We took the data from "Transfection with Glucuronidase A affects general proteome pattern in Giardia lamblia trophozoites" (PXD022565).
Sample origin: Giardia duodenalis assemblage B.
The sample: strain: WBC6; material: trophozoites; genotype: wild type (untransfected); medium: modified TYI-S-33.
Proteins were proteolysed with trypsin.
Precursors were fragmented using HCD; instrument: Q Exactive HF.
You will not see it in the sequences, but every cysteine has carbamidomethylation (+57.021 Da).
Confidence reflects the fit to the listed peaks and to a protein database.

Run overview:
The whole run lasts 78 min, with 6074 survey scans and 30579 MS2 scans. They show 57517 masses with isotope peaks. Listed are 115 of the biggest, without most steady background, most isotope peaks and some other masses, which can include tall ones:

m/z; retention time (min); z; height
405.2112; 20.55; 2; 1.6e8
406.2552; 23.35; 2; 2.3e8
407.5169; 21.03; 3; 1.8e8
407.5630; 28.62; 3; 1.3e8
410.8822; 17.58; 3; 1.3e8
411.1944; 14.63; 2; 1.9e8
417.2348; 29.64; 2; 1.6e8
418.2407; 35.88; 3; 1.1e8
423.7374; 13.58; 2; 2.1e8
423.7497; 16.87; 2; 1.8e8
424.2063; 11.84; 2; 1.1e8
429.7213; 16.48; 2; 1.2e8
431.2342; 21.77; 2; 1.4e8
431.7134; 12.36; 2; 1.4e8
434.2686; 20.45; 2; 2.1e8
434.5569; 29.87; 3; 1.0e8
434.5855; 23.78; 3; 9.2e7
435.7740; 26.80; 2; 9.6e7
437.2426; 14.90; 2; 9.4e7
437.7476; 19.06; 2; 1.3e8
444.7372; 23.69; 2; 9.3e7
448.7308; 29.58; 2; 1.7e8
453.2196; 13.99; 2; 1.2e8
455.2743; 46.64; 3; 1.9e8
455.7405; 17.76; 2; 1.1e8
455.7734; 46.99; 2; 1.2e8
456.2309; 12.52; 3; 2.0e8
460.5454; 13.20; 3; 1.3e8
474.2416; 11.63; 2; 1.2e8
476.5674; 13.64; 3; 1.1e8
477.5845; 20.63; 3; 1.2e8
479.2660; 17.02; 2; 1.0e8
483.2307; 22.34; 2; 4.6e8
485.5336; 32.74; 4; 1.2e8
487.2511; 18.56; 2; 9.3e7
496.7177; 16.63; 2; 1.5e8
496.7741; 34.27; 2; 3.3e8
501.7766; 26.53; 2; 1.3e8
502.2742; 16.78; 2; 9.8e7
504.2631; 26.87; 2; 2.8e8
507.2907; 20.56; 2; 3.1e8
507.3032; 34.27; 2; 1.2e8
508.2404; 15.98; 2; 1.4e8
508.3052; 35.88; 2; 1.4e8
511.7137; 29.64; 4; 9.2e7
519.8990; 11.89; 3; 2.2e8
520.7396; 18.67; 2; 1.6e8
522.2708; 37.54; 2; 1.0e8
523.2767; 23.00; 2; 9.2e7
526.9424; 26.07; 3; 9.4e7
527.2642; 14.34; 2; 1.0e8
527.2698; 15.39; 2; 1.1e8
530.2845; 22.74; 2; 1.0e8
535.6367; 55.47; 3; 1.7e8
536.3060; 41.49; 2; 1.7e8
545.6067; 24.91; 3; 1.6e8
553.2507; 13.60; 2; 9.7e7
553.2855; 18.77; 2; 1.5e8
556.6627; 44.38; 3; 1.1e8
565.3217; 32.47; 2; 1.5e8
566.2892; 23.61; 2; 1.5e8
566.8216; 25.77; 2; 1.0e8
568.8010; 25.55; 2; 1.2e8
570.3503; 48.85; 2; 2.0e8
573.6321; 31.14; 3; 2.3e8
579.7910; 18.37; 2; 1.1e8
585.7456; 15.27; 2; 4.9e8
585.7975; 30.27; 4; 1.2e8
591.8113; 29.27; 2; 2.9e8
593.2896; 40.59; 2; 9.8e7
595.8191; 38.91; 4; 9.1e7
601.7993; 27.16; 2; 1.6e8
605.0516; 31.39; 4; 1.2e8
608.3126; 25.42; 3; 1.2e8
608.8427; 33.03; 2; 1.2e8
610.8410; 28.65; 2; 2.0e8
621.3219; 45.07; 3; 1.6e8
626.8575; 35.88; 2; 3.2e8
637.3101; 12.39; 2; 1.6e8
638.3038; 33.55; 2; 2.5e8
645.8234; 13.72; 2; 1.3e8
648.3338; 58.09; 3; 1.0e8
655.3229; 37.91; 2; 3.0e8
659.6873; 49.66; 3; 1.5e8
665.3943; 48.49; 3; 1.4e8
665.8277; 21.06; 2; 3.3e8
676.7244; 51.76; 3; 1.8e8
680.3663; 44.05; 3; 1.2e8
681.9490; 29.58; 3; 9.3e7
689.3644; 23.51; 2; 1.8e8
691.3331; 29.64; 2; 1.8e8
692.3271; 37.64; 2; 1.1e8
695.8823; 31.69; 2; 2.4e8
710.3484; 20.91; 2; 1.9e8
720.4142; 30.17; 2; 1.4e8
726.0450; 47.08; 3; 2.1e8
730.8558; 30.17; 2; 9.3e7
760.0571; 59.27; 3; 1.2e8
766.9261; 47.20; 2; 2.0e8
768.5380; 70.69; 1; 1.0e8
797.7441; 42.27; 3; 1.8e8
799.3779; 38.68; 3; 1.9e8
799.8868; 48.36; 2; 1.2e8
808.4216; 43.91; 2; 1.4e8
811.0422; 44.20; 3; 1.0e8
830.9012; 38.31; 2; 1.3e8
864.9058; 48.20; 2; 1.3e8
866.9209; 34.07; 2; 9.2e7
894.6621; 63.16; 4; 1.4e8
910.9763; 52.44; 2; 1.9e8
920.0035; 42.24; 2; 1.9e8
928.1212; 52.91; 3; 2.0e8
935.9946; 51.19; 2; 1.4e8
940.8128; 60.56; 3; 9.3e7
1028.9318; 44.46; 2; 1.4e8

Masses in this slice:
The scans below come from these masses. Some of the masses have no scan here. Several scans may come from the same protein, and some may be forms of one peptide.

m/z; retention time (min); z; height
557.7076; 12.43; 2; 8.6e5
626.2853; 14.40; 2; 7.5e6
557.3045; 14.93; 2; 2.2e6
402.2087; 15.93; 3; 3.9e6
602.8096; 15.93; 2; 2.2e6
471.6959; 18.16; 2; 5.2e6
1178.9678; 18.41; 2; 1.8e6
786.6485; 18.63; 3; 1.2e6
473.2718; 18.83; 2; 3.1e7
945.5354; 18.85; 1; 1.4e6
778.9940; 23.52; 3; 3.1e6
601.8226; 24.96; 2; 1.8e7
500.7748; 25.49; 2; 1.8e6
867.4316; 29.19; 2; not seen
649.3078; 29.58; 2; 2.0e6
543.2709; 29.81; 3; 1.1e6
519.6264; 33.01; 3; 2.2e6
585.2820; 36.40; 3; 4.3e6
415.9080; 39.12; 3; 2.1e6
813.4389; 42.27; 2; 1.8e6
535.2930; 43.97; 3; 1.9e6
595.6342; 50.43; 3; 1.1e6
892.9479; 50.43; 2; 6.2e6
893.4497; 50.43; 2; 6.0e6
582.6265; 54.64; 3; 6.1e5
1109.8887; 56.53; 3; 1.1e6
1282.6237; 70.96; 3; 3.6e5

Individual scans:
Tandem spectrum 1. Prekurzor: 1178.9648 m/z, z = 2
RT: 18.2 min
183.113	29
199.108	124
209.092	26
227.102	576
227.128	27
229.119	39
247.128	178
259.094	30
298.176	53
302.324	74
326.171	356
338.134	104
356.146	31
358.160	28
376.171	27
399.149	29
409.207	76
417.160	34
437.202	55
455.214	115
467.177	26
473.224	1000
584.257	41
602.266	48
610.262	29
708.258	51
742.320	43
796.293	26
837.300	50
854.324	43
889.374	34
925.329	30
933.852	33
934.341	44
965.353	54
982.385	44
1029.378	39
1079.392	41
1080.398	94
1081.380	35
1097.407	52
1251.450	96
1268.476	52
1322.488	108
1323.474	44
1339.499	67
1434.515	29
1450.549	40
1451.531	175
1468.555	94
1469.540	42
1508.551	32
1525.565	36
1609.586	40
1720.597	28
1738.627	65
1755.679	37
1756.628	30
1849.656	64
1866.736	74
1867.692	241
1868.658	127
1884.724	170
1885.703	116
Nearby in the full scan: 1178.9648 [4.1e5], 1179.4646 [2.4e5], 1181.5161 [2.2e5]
Best candidate: QTENHDEQDGNAEGTEEPEVE
Posterior probability: 95%
Fragment matches: y2 (247.13), y3 (376.17), y4 (473.22), y5 (602.27), y8 (889.37), b5 (610.26), b7 (854.32), b8 (982.39), b9 (1097.41), b11 (1268.48), b12 (1339.50), b13 (1468.56), b14 (1525.57), b16 (1755.68), b17 (1884.72), y2-H2O (229.12), y3-H2O (358.16), y4-H2O (455.21), y5-H2O (584.26), b6-NH3 (708.26), b7-NH3 (837.30), b8-NH3 (965.35), b9-H2O (1079.39), b9-NH3 (1080.40), b11-NH3 (1251.45), b12-NH3 (1322.49), b13-H2O (1450.55), b13-NH3 (1451.53), b14-NH3 (1508.55), b15-NH3 (1609.59), b16-NH3 (1738.63), b17-NH3 (1867.69), b17-H2O 2+ (933.85), b17-NH3 2+ (934.34), int. EP-CO (199.11), int. EP-H2O (209.09), int. EP (227.10), int. EE (259.09), int. PEV (326.17), int. EEP-H2O (338.13), int. EEP (356.15), int. EGTE (417.16)

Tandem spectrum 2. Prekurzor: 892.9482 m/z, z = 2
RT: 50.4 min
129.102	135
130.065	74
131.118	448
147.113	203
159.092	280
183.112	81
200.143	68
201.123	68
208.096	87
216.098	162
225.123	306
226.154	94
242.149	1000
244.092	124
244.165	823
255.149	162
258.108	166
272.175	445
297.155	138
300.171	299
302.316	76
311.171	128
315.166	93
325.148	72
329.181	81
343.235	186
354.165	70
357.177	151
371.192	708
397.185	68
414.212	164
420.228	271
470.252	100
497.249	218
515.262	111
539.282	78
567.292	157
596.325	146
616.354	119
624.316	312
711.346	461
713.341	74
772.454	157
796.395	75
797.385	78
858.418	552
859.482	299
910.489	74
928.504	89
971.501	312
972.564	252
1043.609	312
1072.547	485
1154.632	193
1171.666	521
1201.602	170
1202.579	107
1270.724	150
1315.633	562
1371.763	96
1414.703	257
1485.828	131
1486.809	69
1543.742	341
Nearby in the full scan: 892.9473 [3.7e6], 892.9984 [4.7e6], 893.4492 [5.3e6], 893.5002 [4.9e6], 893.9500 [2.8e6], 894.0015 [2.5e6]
Best candidate: LQEVNETLFSGFCLK
Posterior probability: 99%
Fragment matches: y1 (147.11), y3 (420.23), y4 (567.29), y5 (624.32), y6 (711.35), y7 (858.42), y8 (971.50), y9 (1072.55), y10 (1201.60), y11 (1315.63), y12 (1414.70), y13 (1543.74), b2 (242.15), b3 (371.19), b6 (713.34), y1-H2O (129.10), b2-NH3 (225.12), b3-NH3 (354.17), int. NE-CO (216.10), int. NE (244.09), int. QE (258.11), int. QEV (357.18)
Likely also present: WLNTVQALSGVSSVVPK/2 at m/z 893.00, with y2 (244.17), b2 (300.17), y3 (343.24), b3 (414.21), b4 (515.26), y8 (772.45), y9 (859.48), y10 (972.56), y11 (1043.61), y12 (1171.67), y15 (1485.83)

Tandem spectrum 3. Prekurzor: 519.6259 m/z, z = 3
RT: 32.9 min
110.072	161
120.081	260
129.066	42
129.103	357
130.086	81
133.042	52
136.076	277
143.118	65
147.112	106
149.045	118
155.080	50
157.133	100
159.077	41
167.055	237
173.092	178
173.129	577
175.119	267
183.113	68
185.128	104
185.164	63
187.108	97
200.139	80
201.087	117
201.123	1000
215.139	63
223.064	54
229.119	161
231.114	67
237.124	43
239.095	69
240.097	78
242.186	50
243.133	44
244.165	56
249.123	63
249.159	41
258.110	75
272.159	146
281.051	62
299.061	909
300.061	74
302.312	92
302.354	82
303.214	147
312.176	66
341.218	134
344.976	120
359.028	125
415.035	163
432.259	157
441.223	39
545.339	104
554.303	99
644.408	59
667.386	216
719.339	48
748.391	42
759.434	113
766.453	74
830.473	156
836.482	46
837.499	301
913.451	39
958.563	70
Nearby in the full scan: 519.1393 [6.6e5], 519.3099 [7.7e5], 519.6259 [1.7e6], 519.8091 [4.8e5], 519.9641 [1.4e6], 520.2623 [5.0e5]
Best candidate: DLEQLKADVIEKR
Posterior probability: 99%
Fragment matches: y1 (175.12), y2 (303.21), y3 (432.26), y4 (545.34), y5 (644.41), y6 (759.43), y7 (830.47), y8 (958.56), b2 (229.12), b8 (913.45), b10-H2O 2+ (554.30), a2 (201.12)
Likely also present: SIAVLLEHR/2 at m/z 519.31, with b3 (272.16), y2 (312.18), y3 (441.22), y5 (667.39), y6 (766.45), y7 (837.50)

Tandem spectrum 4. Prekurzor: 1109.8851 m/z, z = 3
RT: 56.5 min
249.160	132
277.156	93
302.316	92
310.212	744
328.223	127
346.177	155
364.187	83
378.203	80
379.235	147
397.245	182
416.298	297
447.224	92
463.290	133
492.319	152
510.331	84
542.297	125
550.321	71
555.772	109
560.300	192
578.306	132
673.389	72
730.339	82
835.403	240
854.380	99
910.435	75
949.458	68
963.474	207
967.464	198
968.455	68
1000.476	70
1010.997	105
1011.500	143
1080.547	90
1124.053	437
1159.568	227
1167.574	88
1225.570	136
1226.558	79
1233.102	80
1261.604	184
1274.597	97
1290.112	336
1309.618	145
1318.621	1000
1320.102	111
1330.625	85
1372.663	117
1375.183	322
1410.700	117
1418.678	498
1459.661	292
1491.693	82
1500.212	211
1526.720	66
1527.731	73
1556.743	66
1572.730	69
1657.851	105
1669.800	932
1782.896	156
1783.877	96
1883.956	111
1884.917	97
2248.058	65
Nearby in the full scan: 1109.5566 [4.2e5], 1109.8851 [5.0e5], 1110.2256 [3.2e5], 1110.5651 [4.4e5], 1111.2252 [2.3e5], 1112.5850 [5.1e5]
Best candidate: LTLYSLGGGFAPEHTLPISFDFGCNTDKIR at M+1
Posterior probability: 90%
Fragment matches: y3 (416.30), y8 (963.47), y9 2+ (555.77), y10 (1225.57), y12 (1459.66), y12 2+ (730.34), y13 (1572.73), y14 (1669.80), y14 2+ (835.40), y15 (1782.90), y16 (1883.96), y17 2+ (1011.00), y19 2+ (1124.05), y20 2+ (1159.57), y21 2+ (1233.10), y22 2+ (1261.60), y23 2+ (1290.11), y24 2+ (1318.62), y25 2+ (1375.18), y26 2+ (1418.68), y27 2+ (1500.21), y27 3+ (1000.48), y28 2+ (1556.74), b3 (328.22), b16 (1657.85), y24-H2O 2+ (1309.62), y27-NH3 2+ (1491.69), b3-H2O (310.21), b5-H2O (560.30), b6-H2O (673.39), int. LY-CO (249.16), int. LY (277.16), int. LYS-H2O (346.18), int. LYS (364.19), int. TLY (378.20), y17 2+ M+1 (1011.50)

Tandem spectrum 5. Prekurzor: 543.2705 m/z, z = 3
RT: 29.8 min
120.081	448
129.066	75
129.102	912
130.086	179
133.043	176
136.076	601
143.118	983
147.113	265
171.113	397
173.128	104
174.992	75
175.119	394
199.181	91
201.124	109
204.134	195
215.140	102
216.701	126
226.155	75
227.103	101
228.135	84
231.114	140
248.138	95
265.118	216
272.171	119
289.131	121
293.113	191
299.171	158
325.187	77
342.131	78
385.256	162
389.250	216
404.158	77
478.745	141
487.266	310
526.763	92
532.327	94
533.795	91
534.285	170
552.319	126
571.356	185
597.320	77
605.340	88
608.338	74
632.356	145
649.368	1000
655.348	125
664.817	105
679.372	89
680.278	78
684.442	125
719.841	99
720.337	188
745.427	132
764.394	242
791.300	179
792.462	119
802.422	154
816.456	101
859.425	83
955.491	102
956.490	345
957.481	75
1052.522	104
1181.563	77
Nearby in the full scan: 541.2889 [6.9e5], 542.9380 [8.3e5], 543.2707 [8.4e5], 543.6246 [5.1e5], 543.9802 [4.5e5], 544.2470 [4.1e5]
Best candidate: AVQFECKDPYTIR at M+1
Posterior probability: 99%
Fragment matches: y1 (175.12), y3 (389.25), y4 (552.32), y5 (649.37), y5 2+ (325.19), y6 (764.39), y8 (1052.52), y8 2+ (526.76), y9 (1181.56), y10 2+ (664.82), b2 (171.11), b3 (299.17), y11-H2O 2+ (719.84), y11-NH3 2+ (720.34), a2 (143.12), int. TI (215.14), int. VQ (228.14), int. YT (265.12), int. CK (289.13), int. CKD (404.16), immonium F (120.08), immonium C(cam) (133.04), immonium Y (136.08)

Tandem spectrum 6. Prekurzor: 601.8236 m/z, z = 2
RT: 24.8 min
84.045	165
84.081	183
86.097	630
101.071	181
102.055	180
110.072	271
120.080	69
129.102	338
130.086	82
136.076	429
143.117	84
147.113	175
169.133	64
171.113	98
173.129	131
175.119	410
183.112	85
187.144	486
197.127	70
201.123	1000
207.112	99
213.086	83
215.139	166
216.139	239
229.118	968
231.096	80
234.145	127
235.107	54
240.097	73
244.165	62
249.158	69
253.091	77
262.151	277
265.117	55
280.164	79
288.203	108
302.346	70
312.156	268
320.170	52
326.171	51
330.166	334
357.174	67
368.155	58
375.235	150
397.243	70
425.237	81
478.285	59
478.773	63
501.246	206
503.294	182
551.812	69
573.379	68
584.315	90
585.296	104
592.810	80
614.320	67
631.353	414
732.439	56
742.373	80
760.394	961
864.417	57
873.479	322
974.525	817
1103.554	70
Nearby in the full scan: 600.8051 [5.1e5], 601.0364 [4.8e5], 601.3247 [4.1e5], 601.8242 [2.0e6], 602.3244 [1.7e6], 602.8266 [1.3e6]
Best candidate: VETIEQQISR
Posterior probability: 85%
Alternative assignments: VETLEQQISR (prob. 15%)
Mass alone cannot separate the I and L versions.
Fragment matches for the leading candidate: y1 (175.12), y2 (262.15), y3 (375.24), y4 (503.29), y5 (631.35), y6 (760.39), y7 (873.48), y8 (974.53), b2 (229.12), b3 (330.17), y5-NH3 (614.32), b3-H2O (312.16), b4-H2O (425.24), a2 (201.12), parent-H2O 2+ (592.81), int. TI-CO (187.14), int. TI-H2O (197.13), int. ET-H2O (213.09), int. TI (215.14), int. ET (231.10), immonium E-H2O (84.05), immonium L/I (86.10), immonium Q (101.07), immonium E (102.06)

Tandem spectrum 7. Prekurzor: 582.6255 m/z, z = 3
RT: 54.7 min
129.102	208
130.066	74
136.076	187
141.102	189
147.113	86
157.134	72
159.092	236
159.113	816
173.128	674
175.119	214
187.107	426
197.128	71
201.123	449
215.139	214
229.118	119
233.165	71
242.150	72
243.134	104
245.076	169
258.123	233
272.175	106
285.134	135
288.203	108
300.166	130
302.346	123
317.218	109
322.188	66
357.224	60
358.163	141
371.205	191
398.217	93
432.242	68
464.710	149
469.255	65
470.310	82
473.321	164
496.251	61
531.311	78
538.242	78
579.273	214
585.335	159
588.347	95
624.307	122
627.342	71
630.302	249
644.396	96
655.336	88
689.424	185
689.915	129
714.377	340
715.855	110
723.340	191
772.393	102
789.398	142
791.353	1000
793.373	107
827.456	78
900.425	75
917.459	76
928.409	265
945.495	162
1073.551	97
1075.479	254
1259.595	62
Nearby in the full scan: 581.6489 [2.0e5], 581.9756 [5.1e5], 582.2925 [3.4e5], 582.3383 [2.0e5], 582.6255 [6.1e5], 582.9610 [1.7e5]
Best candidate: SVIWAIFHPDLMCR at M+1
Posterior probability: 99%
Fragment matches: y1 (175.12), y4 (579.27), y6 (791.35), y7 (928.41), y7 2+ (464.71), y8 (1075.48), y8 2+ (538.24), y10 (1259.60), y10 2+ (630.30), y11 2+ (723.34), b2 (187.11), a2 (159.11), int. IWA (371.21), int. IFH (398.22), int. AIFH (469.26), immonium W (159.09)

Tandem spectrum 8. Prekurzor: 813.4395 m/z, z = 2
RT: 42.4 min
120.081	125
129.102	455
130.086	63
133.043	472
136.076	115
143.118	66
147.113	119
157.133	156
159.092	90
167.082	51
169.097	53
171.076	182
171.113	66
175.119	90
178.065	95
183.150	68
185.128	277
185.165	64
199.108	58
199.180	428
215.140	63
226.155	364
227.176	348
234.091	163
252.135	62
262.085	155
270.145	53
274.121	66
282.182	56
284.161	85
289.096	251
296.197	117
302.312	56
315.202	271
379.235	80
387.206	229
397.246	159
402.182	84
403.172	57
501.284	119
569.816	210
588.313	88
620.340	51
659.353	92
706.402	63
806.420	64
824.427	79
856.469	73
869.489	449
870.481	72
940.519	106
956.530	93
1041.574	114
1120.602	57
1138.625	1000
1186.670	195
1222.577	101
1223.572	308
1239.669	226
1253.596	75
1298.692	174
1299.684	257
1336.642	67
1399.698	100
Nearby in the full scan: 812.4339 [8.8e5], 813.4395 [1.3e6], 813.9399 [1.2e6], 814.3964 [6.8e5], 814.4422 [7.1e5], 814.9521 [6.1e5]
Best candidate: LLCTPTAPIASWPAK
Posterior probability: 99%
Fragment matches: y1 (147.11), y3 (315.20), y4 (501.28), y5 (588.31), y6 (659.35), y8 (869.49), y9 (940.52), y10 (1041.57), y11 (1138.63), y11 2+ (569.82), y12 (1239.67), y12 2+ (620.34), y13 (1399.70), b2 (227.18), b3 (387.21), y1-H2O (129.10), y1-NH3 (130.09), a2 (199.18), int. IA-CO (157.13), int. AP (169.10), int. TP-CO (171.11), int. IA (185.13), int. TP (199.11), int. CT-CO (234.09), int. PTA-H2O (252.14), int. CT (262.09), int. PTA (270.15), int. LC (274.12), int. API (282.18), immonium C(cam) (133.04), immonium W (159.09)

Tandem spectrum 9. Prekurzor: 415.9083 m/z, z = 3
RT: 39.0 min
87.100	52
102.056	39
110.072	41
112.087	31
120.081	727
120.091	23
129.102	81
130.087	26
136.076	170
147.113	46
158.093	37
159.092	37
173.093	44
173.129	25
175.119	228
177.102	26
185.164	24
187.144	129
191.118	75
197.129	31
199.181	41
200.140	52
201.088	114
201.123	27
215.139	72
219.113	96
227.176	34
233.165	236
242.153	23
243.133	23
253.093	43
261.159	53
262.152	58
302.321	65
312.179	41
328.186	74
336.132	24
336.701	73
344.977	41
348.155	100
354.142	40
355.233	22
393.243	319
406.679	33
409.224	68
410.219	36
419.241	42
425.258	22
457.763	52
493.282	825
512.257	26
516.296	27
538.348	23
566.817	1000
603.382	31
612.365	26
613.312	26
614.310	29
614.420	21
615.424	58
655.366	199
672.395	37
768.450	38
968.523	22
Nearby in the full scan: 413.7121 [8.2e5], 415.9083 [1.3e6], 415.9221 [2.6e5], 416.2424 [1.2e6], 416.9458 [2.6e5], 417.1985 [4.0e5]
Best candidate: IFAEIPRPFR
Posterior probability: 99%
Fragment matches: y1 (175.12), y3 (419.24), y5 (672.40), y5 2+ (336.70), y6 2+ (393.24), y7 2+ (457.76), y8 2+ (493.28), y9 2+ (566.82), b2 (261.16), y1-NH3 (158.09), y5-NH3 (655.37), y5-NH3 2+ (328.19), y6-NH3 (768.45), y8-NH3 (968.52), a2 (233.17), int. AE-CO (173.09), int. FA-CO (191.12), int. AE (201.09), int. EI-CO (215.14), int. FA (219.11), int. EI (243.13), int. FAE (348.16), immonium E (102.06), immonium R-NH3 (112.09), immonium F (120.08)

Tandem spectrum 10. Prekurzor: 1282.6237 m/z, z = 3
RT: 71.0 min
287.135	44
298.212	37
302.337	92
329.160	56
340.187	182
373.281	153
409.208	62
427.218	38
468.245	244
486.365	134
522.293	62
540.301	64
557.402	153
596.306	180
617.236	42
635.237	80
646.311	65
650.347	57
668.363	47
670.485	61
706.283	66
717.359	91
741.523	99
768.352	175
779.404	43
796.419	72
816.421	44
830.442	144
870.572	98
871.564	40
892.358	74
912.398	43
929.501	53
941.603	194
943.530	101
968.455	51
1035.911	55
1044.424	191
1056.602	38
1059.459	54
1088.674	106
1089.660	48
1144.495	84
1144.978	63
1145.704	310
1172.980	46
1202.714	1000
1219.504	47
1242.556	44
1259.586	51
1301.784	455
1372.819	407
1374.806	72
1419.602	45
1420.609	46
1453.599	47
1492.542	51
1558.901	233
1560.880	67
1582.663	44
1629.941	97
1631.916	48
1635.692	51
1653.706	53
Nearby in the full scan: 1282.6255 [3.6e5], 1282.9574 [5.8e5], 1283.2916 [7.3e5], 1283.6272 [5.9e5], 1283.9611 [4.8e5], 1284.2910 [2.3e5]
Best candidate: SIPELQQGDGSFCYASCTSQAWAVGGFAEALALLLK
Posterior probability: 99%
Fragment matches: y3 (373.28), y4 (486.37), y5 (557.40), y6 (670.49), y7 (741.52), y8 (870.57), y9 (941.60), y10 (1088.67), y11 (1145.70), y12 (1202.71), y13 (1301.78), y14 (1372.82), y15 (1558.90), y16 (1629.94), b4 (427.22), b5 (540.30), b6 (668.36), b7 (796.42), b12 (1259.59), b15 (1653.71), b4-H2O (409.21), b5-H2O (522.29), b6-H2O (650.35), b12-NH3 (1242.56), b15-H2O (1635.69), int. SQA (287.14), int. LAL (298.21), int. AWA (329.16), int. IPE (340.19), int. PELQ (468.25), int. PELQQ (596.31)

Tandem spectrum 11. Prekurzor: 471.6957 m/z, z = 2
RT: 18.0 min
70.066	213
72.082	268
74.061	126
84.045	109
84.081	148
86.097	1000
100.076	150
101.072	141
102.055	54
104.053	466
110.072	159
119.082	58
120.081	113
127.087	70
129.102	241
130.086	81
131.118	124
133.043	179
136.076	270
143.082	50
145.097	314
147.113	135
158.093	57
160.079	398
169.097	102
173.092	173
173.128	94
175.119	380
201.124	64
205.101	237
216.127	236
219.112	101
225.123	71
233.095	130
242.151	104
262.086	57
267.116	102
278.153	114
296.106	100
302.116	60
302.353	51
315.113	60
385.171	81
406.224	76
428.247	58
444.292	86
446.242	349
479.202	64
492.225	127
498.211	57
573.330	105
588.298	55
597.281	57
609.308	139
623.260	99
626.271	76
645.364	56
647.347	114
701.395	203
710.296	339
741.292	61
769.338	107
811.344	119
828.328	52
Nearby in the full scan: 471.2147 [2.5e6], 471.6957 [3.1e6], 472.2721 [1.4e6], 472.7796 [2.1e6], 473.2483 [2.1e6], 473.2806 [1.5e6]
Best candidate: MTSMMADR
Posterior probability: 99%
Fragment matches: y1 (175.12), y4 (492.23), y5 (623.26), y6 (710.30), y7 (811.34), b2 (233.10), y1-NH3 (158.09), b3-H2O (302.12), a2 (205.10), immonium T (74.06), immonium M (104.05)

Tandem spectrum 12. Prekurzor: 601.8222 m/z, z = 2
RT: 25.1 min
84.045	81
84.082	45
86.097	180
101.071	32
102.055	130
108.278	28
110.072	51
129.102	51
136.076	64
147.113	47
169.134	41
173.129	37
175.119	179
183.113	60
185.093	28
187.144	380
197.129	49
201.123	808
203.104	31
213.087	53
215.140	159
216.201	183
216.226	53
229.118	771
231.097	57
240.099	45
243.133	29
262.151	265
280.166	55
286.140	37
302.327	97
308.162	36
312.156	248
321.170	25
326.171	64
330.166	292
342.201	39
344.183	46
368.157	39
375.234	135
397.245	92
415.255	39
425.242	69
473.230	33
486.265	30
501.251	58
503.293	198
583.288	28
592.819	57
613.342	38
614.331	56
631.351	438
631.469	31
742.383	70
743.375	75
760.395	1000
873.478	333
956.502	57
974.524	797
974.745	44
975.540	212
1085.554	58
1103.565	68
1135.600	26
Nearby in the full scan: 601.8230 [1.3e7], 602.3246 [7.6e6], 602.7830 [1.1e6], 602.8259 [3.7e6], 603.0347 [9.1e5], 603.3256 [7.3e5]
The same precursor as scan 6 and at about the same time. The peaks in common include that scan's y1, y2, y3, y4, y5, y6, y7 and y8.
Best candidate: VETIEQQISR
Posterior probability: 85%
Alternative assignments: VETLEQQISR (prob. 15%)
Mass alone cannot separate the I and L versions.
Fragment matches for the leading candidate: y1 (175.12), y2 (262.15), y3 (375.23), y4 (503.29), y5 (631.35), y6 (760.40), y7 (873.48), y8 (974.52), y9 (1103.57), b2 (229.12), b3 (330.17), y4-NH3 (486.27), y5-H2O (613.34), y5-NH3 (614.33), y6-H2O (742.38), y9-H2O (1085.55), b3-H2O (312.16), b4-H2O (425.24), a2 (201.12), parent-H2O 2+ (592.82), int. TI-CO (187.14), int. TI-H2O (197.13), int. ET-CO (203.10), int. ET-H2O (213.09), int. TI (215.14), int. ET (231.10), int. IE (243.13), int. ETI-H2O (326.17), int. ETI (344.18), immonium E-H2O (84.05), immonium L/I (86.10), immonium Q (101.07), immonium E (102.06)

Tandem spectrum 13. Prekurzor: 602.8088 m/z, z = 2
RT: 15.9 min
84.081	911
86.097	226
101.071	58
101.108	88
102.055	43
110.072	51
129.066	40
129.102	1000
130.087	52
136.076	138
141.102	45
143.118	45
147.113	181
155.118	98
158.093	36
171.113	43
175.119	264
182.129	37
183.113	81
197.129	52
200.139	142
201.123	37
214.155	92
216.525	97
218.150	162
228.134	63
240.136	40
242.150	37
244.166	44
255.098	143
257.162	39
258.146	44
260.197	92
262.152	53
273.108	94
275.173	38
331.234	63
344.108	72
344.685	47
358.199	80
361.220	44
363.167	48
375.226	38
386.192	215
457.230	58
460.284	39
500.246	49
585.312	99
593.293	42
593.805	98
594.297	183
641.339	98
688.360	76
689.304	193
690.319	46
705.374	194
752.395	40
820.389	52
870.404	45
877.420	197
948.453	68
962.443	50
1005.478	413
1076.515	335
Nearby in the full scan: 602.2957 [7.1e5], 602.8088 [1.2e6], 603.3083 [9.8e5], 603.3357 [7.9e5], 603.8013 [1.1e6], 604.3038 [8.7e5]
Best candidate: KAGAGDMNVVSR
Posterior probability: 99%
Fragment matches: y1 (175.12), y2 (262.15), y3 (361.22), y4 (460.28), y6 (705.37), y7 (820.39), y8 (877.42), y9 (948.45), y10 (1005.48), y11 (1076.52), b2 (200.14), b3 (257.16), b6 (500.25), y1-NH3 (158.09), b2-H2O (182.13), b2-NH3 (183.11), b3-NH3 (240.14), a1 (101.11), parent-H2O 2+ (593.81), parent-NH3 2+ (594.30), immonium K-NH3 (84.08)

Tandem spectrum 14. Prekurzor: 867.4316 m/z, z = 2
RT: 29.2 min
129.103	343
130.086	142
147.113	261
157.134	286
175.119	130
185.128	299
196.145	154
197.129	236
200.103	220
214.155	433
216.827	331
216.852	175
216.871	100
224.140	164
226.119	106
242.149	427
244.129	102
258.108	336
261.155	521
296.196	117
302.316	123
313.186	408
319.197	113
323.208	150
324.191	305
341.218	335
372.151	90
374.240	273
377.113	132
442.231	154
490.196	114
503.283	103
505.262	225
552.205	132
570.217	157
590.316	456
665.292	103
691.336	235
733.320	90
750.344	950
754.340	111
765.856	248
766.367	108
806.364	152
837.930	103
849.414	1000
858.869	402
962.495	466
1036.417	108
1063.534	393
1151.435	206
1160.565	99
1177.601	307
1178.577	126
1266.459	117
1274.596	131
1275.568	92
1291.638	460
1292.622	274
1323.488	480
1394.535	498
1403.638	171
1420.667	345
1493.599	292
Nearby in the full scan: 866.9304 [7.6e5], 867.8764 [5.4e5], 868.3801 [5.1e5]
Best candidate: LAQENNTLVCSELNK at M+1
Posterior probability: 99%
Fragment matches: y1 (147.11), y2 (261.16), y3 (374.24), y4 (503.28), y5 (590.32), y6 (750.34), y7 (849.41), y8 (962.50), y9 (1063.53), y10 (1177.60), y11 (1291.64), y12 (1420.67), b2 (185.13), b3 (313.19), b4 (442.23), y1-H2O (129.10), y1-NH3 (130.09), y2-NH3 (244.13), y6-NH3 (733.32), y10-NH3 (1160.57), y11-NH3 (1274.60), y12-NH3 (1403.64), y13-H2O 2+ (765.86), y13-NH3 2+ (766.37), b7-NH3 (754.34), a2 (157.13), int. AQ (200.10), int. QE (258.11), int. QEN (372.15), int. CSE (377.11), int. CSEL (490.20)

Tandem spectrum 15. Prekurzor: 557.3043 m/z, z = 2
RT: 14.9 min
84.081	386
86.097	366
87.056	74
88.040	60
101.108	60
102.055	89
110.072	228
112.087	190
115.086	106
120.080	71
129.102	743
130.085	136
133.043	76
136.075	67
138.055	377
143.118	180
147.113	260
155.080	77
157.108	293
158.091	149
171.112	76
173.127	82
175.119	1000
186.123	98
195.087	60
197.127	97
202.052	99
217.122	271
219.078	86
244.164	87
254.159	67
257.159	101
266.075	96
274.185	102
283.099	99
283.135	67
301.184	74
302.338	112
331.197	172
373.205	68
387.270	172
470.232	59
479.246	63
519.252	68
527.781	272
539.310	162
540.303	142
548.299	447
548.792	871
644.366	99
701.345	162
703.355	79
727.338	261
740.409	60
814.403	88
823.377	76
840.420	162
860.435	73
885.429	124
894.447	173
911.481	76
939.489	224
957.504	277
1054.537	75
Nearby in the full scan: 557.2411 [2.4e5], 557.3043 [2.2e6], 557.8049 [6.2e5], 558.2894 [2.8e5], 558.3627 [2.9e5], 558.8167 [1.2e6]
Best candidate: RPSEQEIVR
Posterior probability: 99%
Fragment matches: y1 (175.12), y2 (274.19), y3 (387.27), y5 (644.37), y7 (860.44), y8 (957.50), y8 2+ (479.25), b2 (254.16), b4 (470.23), b6 (727.34), b7 (840.42), b8 (939.49), y1-H2O (157.11), y1-NH3 (158.09), y2-NH3 (257.16), b7-NH3 (823.38), parent-H2O 2+ (548.30), parent-NH3 2+ (548.79), immonium L/I (86.10), immonium E (102.06), immonium R-NH3 (112.09)

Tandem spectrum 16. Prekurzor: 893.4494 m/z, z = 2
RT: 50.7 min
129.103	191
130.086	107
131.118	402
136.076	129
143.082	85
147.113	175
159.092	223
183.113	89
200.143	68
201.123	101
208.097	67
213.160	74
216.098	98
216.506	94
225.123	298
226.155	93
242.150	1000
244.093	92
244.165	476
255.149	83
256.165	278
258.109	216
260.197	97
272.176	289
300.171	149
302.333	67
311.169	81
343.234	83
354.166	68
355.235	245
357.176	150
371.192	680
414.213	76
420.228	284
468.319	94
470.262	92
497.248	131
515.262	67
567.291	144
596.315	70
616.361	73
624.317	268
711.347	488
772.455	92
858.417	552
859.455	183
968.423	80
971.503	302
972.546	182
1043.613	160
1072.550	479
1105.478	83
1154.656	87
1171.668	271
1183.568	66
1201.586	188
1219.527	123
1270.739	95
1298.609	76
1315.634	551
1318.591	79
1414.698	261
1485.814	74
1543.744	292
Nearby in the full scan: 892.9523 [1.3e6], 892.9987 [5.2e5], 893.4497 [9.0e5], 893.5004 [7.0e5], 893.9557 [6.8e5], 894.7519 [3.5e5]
Best candidate: LQEVNETLFSGFCLK at M+1
Posterior probability: 99%
Fragment matches: y1 (147.11), y2 (260.20), y3 (420.23), y4 (567.29), y5 (624.32), y6 (711.35), y7 (858.42), y8 (971.50), y9 (1072.55), y10 (1201.59), y11 (1315.63), y12 (1414.70), y13 (1543.74), b2 (242.15), b3 (371.19), b4 (470.26), y1-H2O (129.10), y1-NH3 (130.09), y11-NH3 (1298.61), b2-NH3 (225.12), b3-NH3 (354.17), int. NE-CO (216.10), int. NE (244.09), int. QE (258.11), int. QEV (357.18)

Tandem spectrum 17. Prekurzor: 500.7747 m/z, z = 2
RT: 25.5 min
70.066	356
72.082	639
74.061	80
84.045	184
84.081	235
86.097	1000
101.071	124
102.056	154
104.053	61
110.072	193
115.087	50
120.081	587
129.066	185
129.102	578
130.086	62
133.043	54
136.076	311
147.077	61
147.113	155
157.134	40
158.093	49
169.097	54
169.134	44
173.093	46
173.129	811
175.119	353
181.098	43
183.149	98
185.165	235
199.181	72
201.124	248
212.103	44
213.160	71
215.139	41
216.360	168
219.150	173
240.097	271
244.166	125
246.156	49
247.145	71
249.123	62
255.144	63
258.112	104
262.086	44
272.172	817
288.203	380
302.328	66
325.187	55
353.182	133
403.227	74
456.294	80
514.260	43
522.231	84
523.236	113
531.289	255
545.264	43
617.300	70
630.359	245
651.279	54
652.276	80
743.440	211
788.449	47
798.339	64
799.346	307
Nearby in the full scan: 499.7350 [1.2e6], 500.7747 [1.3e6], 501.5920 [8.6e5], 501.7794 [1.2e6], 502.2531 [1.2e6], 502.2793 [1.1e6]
Best candidate: EQLVQDLR
Posterior probability: 99%
Fragment matches: y1 (175.12), y2 (288.20), y3 (403.23), y4 (531.29), y5 (630.36), y6 (743.44), b2 (258.11), y1-NH3 (158.09), y4-NH3 (514.26), b2-H2O (240.10), b3-H2O (353.18), a1 (102.06), immonium V (72.08), immonium E-H2O (84.05), immonium L/I (86.10), immonium Q (101.07)

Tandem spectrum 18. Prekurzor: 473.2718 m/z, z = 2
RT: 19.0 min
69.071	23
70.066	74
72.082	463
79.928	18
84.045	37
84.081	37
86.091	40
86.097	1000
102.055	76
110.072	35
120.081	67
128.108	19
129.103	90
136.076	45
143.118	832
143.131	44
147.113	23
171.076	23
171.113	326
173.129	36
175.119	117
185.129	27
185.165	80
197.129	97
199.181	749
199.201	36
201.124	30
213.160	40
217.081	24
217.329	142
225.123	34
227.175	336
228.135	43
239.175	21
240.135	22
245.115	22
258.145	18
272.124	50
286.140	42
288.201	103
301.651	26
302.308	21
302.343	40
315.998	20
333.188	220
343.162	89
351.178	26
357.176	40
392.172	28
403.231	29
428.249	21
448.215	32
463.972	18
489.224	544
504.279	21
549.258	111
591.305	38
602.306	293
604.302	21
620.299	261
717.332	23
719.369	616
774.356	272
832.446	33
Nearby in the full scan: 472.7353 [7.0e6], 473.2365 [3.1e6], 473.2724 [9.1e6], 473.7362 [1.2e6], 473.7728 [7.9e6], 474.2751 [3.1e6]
Best candidate: IIVATDGTR
Posterior probability: 99%
Fragment matches: y1 (175.12), y3 (333.19), y4 (448.22), y5 (549.26), y6 (620.30), y7 (719.37), y8 (832.45), b2 (227.18), y6-H2O 2+ (301.65), y7-H2O 2+ (351.18), a2 (199.18), int. IV-CO (185.17), int. IV (213.16), int. TD (217.08), immonium V (72.08), immonium L/I (86.10)
Likely also present: AVGDIPGCR/2 at m/z 472.73, with b2 (171.11), b3 (228.14), b4 (343.16), y3 (392.17), y4 (489.22), y5 (602.31), y6 (717.33), y7 (774.36)

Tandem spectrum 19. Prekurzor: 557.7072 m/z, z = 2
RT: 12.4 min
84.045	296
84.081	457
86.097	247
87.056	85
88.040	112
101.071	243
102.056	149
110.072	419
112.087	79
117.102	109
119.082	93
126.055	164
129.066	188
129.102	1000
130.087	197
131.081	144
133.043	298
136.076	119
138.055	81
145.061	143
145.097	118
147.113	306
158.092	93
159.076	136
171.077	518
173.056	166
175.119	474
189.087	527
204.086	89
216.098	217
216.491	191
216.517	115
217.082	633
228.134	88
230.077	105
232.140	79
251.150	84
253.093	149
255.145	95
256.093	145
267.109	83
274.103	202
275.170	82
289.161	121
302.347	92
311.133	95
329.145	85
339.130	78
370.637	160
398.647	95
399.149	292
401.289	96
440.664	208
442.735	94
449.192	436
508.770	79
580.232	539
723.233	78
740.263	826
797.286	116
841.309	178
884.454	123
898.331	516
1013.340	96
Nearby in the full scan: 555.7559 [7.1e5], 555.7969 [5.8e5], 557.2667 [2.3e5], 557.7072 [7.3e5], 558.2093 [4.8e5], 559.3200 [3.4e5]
Best candidate: TDGTCMCNR
Posterior probability: 99%
Fragment matches: y1 (175.12), y2 (289.16), y3 (449.19), y4 (580.23), y5 (740.26), y5 2+ (370.64), y6 (841.31), y7 (898.33), b2 (217.08), b3 (274.10), y1-NH3 (158.09), y5-NH3 (723.23), y7-H2O 2+ (440.66), b3-H2O (256.09), a2 (189.09), immonium N (87.06), immonium D (88.04), immonium R-NH3 (112.09), immonium C(cam) (133.04)

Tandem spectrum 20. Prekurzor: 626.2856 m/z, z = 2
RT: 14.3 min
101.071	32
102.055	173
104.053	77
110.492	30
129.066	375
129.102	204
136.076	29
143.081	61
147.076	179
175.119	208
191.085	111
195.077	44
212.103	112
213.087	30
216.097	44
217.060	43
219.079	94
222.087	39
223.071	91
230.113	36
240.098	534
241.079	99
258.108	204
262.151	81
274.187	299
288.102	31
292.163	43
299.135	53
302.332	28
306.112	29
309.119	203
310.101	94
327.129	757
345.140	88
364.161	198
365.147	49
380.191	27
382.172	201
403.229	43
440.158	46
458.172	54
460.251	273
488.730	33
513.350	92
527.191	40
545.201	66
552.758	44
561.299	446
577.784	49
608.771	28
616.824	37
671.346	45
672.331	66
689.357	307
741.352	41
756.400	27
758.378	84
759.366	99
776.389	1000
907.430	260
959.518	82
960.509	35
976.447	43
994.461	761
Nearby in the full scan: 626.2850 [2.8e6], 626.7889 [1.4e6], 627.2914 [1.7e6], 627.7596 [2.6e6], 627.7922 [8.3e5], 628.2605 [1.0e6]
Best candidate: EQSMSQTGEVR
Posterior probability: 99%
Fragment matches: y1 (175.12), y2 (274.19), y3 (403.23), y4 (460.25), y5 (561.30), y6 (689.36), y7 (776.39), y8 (907.43), y9 (994.46), b2 (258.11), b3 (345.14), y6-H2O (671.35), y6-NH3 (672.33), y7-H2O (758.38), y7-NH3 (759.37), y9-H2O (976.45), y9-H2O 2+ (488.73), y10-H2O 2+ (552.76), b2-H2O (240.10), b2-NH3 (241.08), b3-H2O (327.13), b4-H2O (458.17), b5-H2O (545.20), a1 (102.06), a2 (230.11), int. SM-CO (191.09), int. QS (216.10), int. SM (219.08), int. SMS-H2O (288.10), int. SMS (306.11), immonium Q (101.07), immonium M (104.05)

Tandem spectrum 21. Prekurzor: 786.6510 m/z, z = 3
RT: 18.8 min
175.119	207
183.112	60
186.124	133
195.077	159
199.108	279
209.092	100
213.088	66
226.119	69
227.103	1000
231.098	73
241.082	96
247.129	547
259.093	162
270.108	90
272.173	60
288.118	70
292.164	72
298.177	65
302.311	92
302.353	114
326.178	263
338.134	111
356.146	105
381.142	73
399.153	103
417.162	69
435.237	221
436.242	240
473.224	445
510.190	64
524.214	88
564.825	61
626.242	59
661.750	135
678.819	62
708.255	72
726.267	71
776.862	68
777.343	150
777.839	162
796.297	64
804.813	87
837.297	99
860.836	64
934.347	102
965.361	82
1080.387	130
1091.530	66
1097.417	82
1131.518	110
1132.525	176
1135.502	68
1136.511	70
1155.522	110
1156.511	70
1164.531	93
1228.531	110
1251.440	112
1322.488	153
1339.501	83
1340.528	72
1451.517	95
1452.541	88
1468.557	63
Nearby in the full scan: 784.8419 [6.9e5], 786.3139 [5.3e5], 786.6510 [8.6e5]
Best candidate: QTENHDEQDGNAEGTEEPEVE at M+1
Posterior probability: 90%
Fragment matches: y2 (247.13), y4 (473.22), b9 (1097.42), b13 (1468.56), b2-NH3 (213.09), b6-NH3 (708.26), b7-NH3 (837.30), b8-NH3 (965.36), b9-NH3 (1080.39), b11-NH3 (1251.44), b12-NH3 (1322.49), b12-NH3 2+ (661.75), b13-NH3 2+ (726.27), b15-H2O 2+ (804.81), b17-NH3 2+ (934.35), int. EGT-H2O (270.11), int. EGT (288.12), int. EEP-H2O (338.13), int. EEP (356.15), int. EGTE (417.16)

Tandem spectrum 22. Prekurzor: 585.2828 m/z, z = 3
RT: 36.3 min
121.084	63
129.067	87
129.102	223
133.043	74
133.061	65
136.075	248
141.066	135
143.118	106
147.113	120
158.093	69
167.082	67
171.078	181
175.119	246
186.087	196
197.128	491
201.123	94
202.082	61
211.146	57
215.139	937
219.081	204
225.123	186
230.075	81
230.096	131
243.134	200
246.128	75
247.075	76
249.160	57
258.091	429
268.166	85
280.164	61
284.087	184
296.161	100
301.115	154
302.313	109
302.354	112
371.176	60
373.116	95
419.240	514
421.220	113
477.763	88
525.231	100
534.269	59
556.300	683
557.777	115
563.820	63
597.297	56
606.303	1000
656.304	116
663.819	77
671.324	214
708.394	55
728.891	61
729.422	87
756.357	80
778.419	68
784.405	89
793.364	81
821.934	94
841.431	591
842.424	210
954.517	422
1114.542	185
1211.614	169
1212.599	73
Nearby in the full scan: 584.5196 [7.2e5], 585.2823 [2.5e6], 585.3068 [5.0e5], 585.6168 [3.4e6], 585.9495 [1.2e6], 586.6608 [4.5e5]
Best candidate: ELANDPCLGLDHPFR
Posterior probability: 99%
Fragment matches: y1 (175.12), y3 (419.24), y4 (556.30), y5 (671.32), y6 (784.41), y7 (841.43), y7 2+ (421.22), y8 (954.52), y8 2+ (477.76), y9 (1114.54), y9 2+ (557.78), y10 2+ (606.30), y11 2+ (663.82), y13 2+ (756.36), b2 (243.13), y1-NH3 (158.09), y10-H2O 2+ (597.30), b2-H2O (225.12), b3-H2O (296.16), b5-H2O (525.23), a2 (215.14), int. AN (186.09), int. ND-CO (202.08), int. ND (230.08), int. PC-CO (230.10), int. PC (258.09), int. AND (301.12), int. PCL (371.18), int. DPC (373.12), int. PCLGLD (656.30), immonium C(cam) (133.04)

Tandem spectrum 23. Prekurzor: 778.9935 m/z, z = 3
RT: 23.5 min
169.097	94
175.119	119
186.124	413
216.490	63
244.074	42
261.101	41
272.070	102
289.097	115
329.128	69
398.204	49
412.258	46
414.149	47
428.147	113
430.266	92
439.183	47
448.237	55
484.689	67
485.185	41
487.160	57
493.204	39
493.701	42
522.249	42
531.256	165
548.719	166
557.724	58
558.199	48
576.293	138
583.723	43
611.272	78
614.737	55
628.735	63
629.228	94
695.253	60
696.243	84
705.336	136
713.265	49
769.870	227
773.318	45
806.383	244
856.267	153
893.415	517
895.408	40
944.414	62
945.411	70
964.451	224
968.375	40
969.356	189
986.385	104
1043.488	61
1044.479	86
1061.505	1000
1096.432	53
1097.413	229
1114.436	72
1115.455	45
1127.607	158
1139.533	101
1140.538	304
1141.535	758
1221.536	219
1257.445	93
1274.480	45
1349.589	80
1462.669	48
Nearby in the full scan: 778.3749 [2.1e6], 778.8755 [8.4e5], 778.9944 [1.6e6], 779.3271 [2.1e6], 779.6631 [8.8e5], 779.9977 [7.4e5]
Best candidate: QCTDAHCLQCPASTEQCIR
Posterior probability: 99%
Fragment matches: y1 (175.12), y3 (448.24), y4 (576.29), y5 (705.34), y6 (806.38), y7 (893.42), y8 (964.45), y9 (1061.51), y9 2+ (531.26), y10 (1221.54), y10 2+ (611.27), y11 (1349.59), y12 (1462.67), b2 (289.10), b6 (713.27), b8 (986.39), b9 (1114.44), b9 2+ (557.72), b10 (1274.48), y9-H2O (1043.49), y9-NH3 (1044.48), y9-H2O 2+ (522.25), b2-NH3 (272.07), b4-H2O (487.16), b5-H2O (558.20), b6-H2O (695.25), b6-NH3 (696.24), b7-NH3 (856.27), b7-H2O 2+ (428.15), b8-H2O (968.38), b8-NH3 (969.36), b8-H2O 2+ (484.69), b8-NH3 2+ (485.19), b9-H2O (1096.43), b9-NH3 (1097.41), b9-H2O 2+ (548.72), b10-NH3 (1257.45), b10-H2O 2+ (628.74), b10-NH3 2+ (629.23), a2 (261.10), parent-NH3 3+ (773.32), int. PA (169.10), int. CPA (329.13)

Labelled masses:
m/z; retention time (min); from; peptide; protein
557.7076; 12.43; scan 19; TDGTCMCNR; EF-hand domain-containing protein (A0A132NYX5)
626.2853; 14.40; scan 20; EQSMSQTGEVR; -
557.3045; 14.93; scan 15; RPSEQEIVR; EF-hand domain-containing protein (A0A132NYX5)
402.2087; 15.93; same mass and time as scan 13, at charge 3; KAGAGDMNVVSR; -
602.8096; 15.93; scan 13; KAGAGDMNVVSR; -
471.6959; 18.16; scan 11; MTSMMADR; -
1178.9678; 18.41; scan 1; QTENHDEQDGNAEGTEEPEVE; -
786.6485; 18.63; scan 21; QTENHDEQDGNAEGTEEPEVE at M+1; -
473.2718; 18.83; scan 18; IIVATDGTR; NADP-dependent malic enzyme (A0A132NQU6)
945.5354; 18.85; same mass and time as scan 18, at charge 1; IIVATDGTR; NADP-dependent malic enzyme (A0A132NQU6)
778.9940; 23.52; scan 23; QCTDAHCLQCPASTEQCIR; -
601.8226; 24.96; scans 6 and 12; VETIEQQISR; NADP-dependent malic enzyme (A0A132NQU6)
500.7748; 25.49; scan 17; EQLVQDLR; -
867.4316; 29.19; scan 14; LAQENNTLVCSELNK at M+1; EF-hand domain-containing protein (A0A132NYX5)
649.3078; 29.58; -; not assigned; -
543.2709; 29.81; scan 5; AVQFECKDPYTIR at M+1; EF-hand domain-containing protein (A0A132NYX5)
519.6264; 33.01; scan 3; DLEQLKADVIEKR; -
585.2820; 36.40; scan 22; ELANDPCLGLDHPFR; -
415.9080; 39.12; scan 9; IFAEIPRPFR; EF-hand domain-containing protein (A0A132NYX5)
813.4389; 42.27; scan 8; LLCTPTAPIASWPAK; -
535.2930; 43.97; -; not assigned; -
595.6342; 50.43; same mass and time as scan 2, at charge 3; LQEVNETLFSGFCLK; NADP-dependent malic enzyme (A0A132NQU6)
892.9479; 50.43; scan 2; LQEVNETLFSGFCLK; NADP-dependent malic enzyme (A0A132NQU6)
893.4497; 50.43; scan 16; LQEVNETLFSGFCLK at M+1; NADP-dependent malic enzyme (A0A132NQU6)
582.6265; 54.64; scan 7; SVIWAIFHPDLMCR at M+1; -
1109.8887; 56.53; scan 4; LTLYSLGGGFAPEHTLPISFDFGCNTDKIR at M+1; -
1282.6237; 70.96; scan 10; SIPELQQGDGSFCYASCTSQAWAVGGFAEALALLLK; -

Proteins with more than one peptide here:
- Scans 2, 6, 12, 16 and 18: 3 peptides of NADP-dependent malic enzyme (QR46_3615, A0A132NQU6). These scans cover residues 43-52, 73-87 and 142-150 of its 562 residues.
- Scans 5, 9, 14, 15 and 19: 5 peptides of EF-hand domain-containing protein (QR46_0689, A0A132NYX5). These scans cover residues 50-64, 283-291, 682-690, 700-709 and 831-843 of its 900 residues.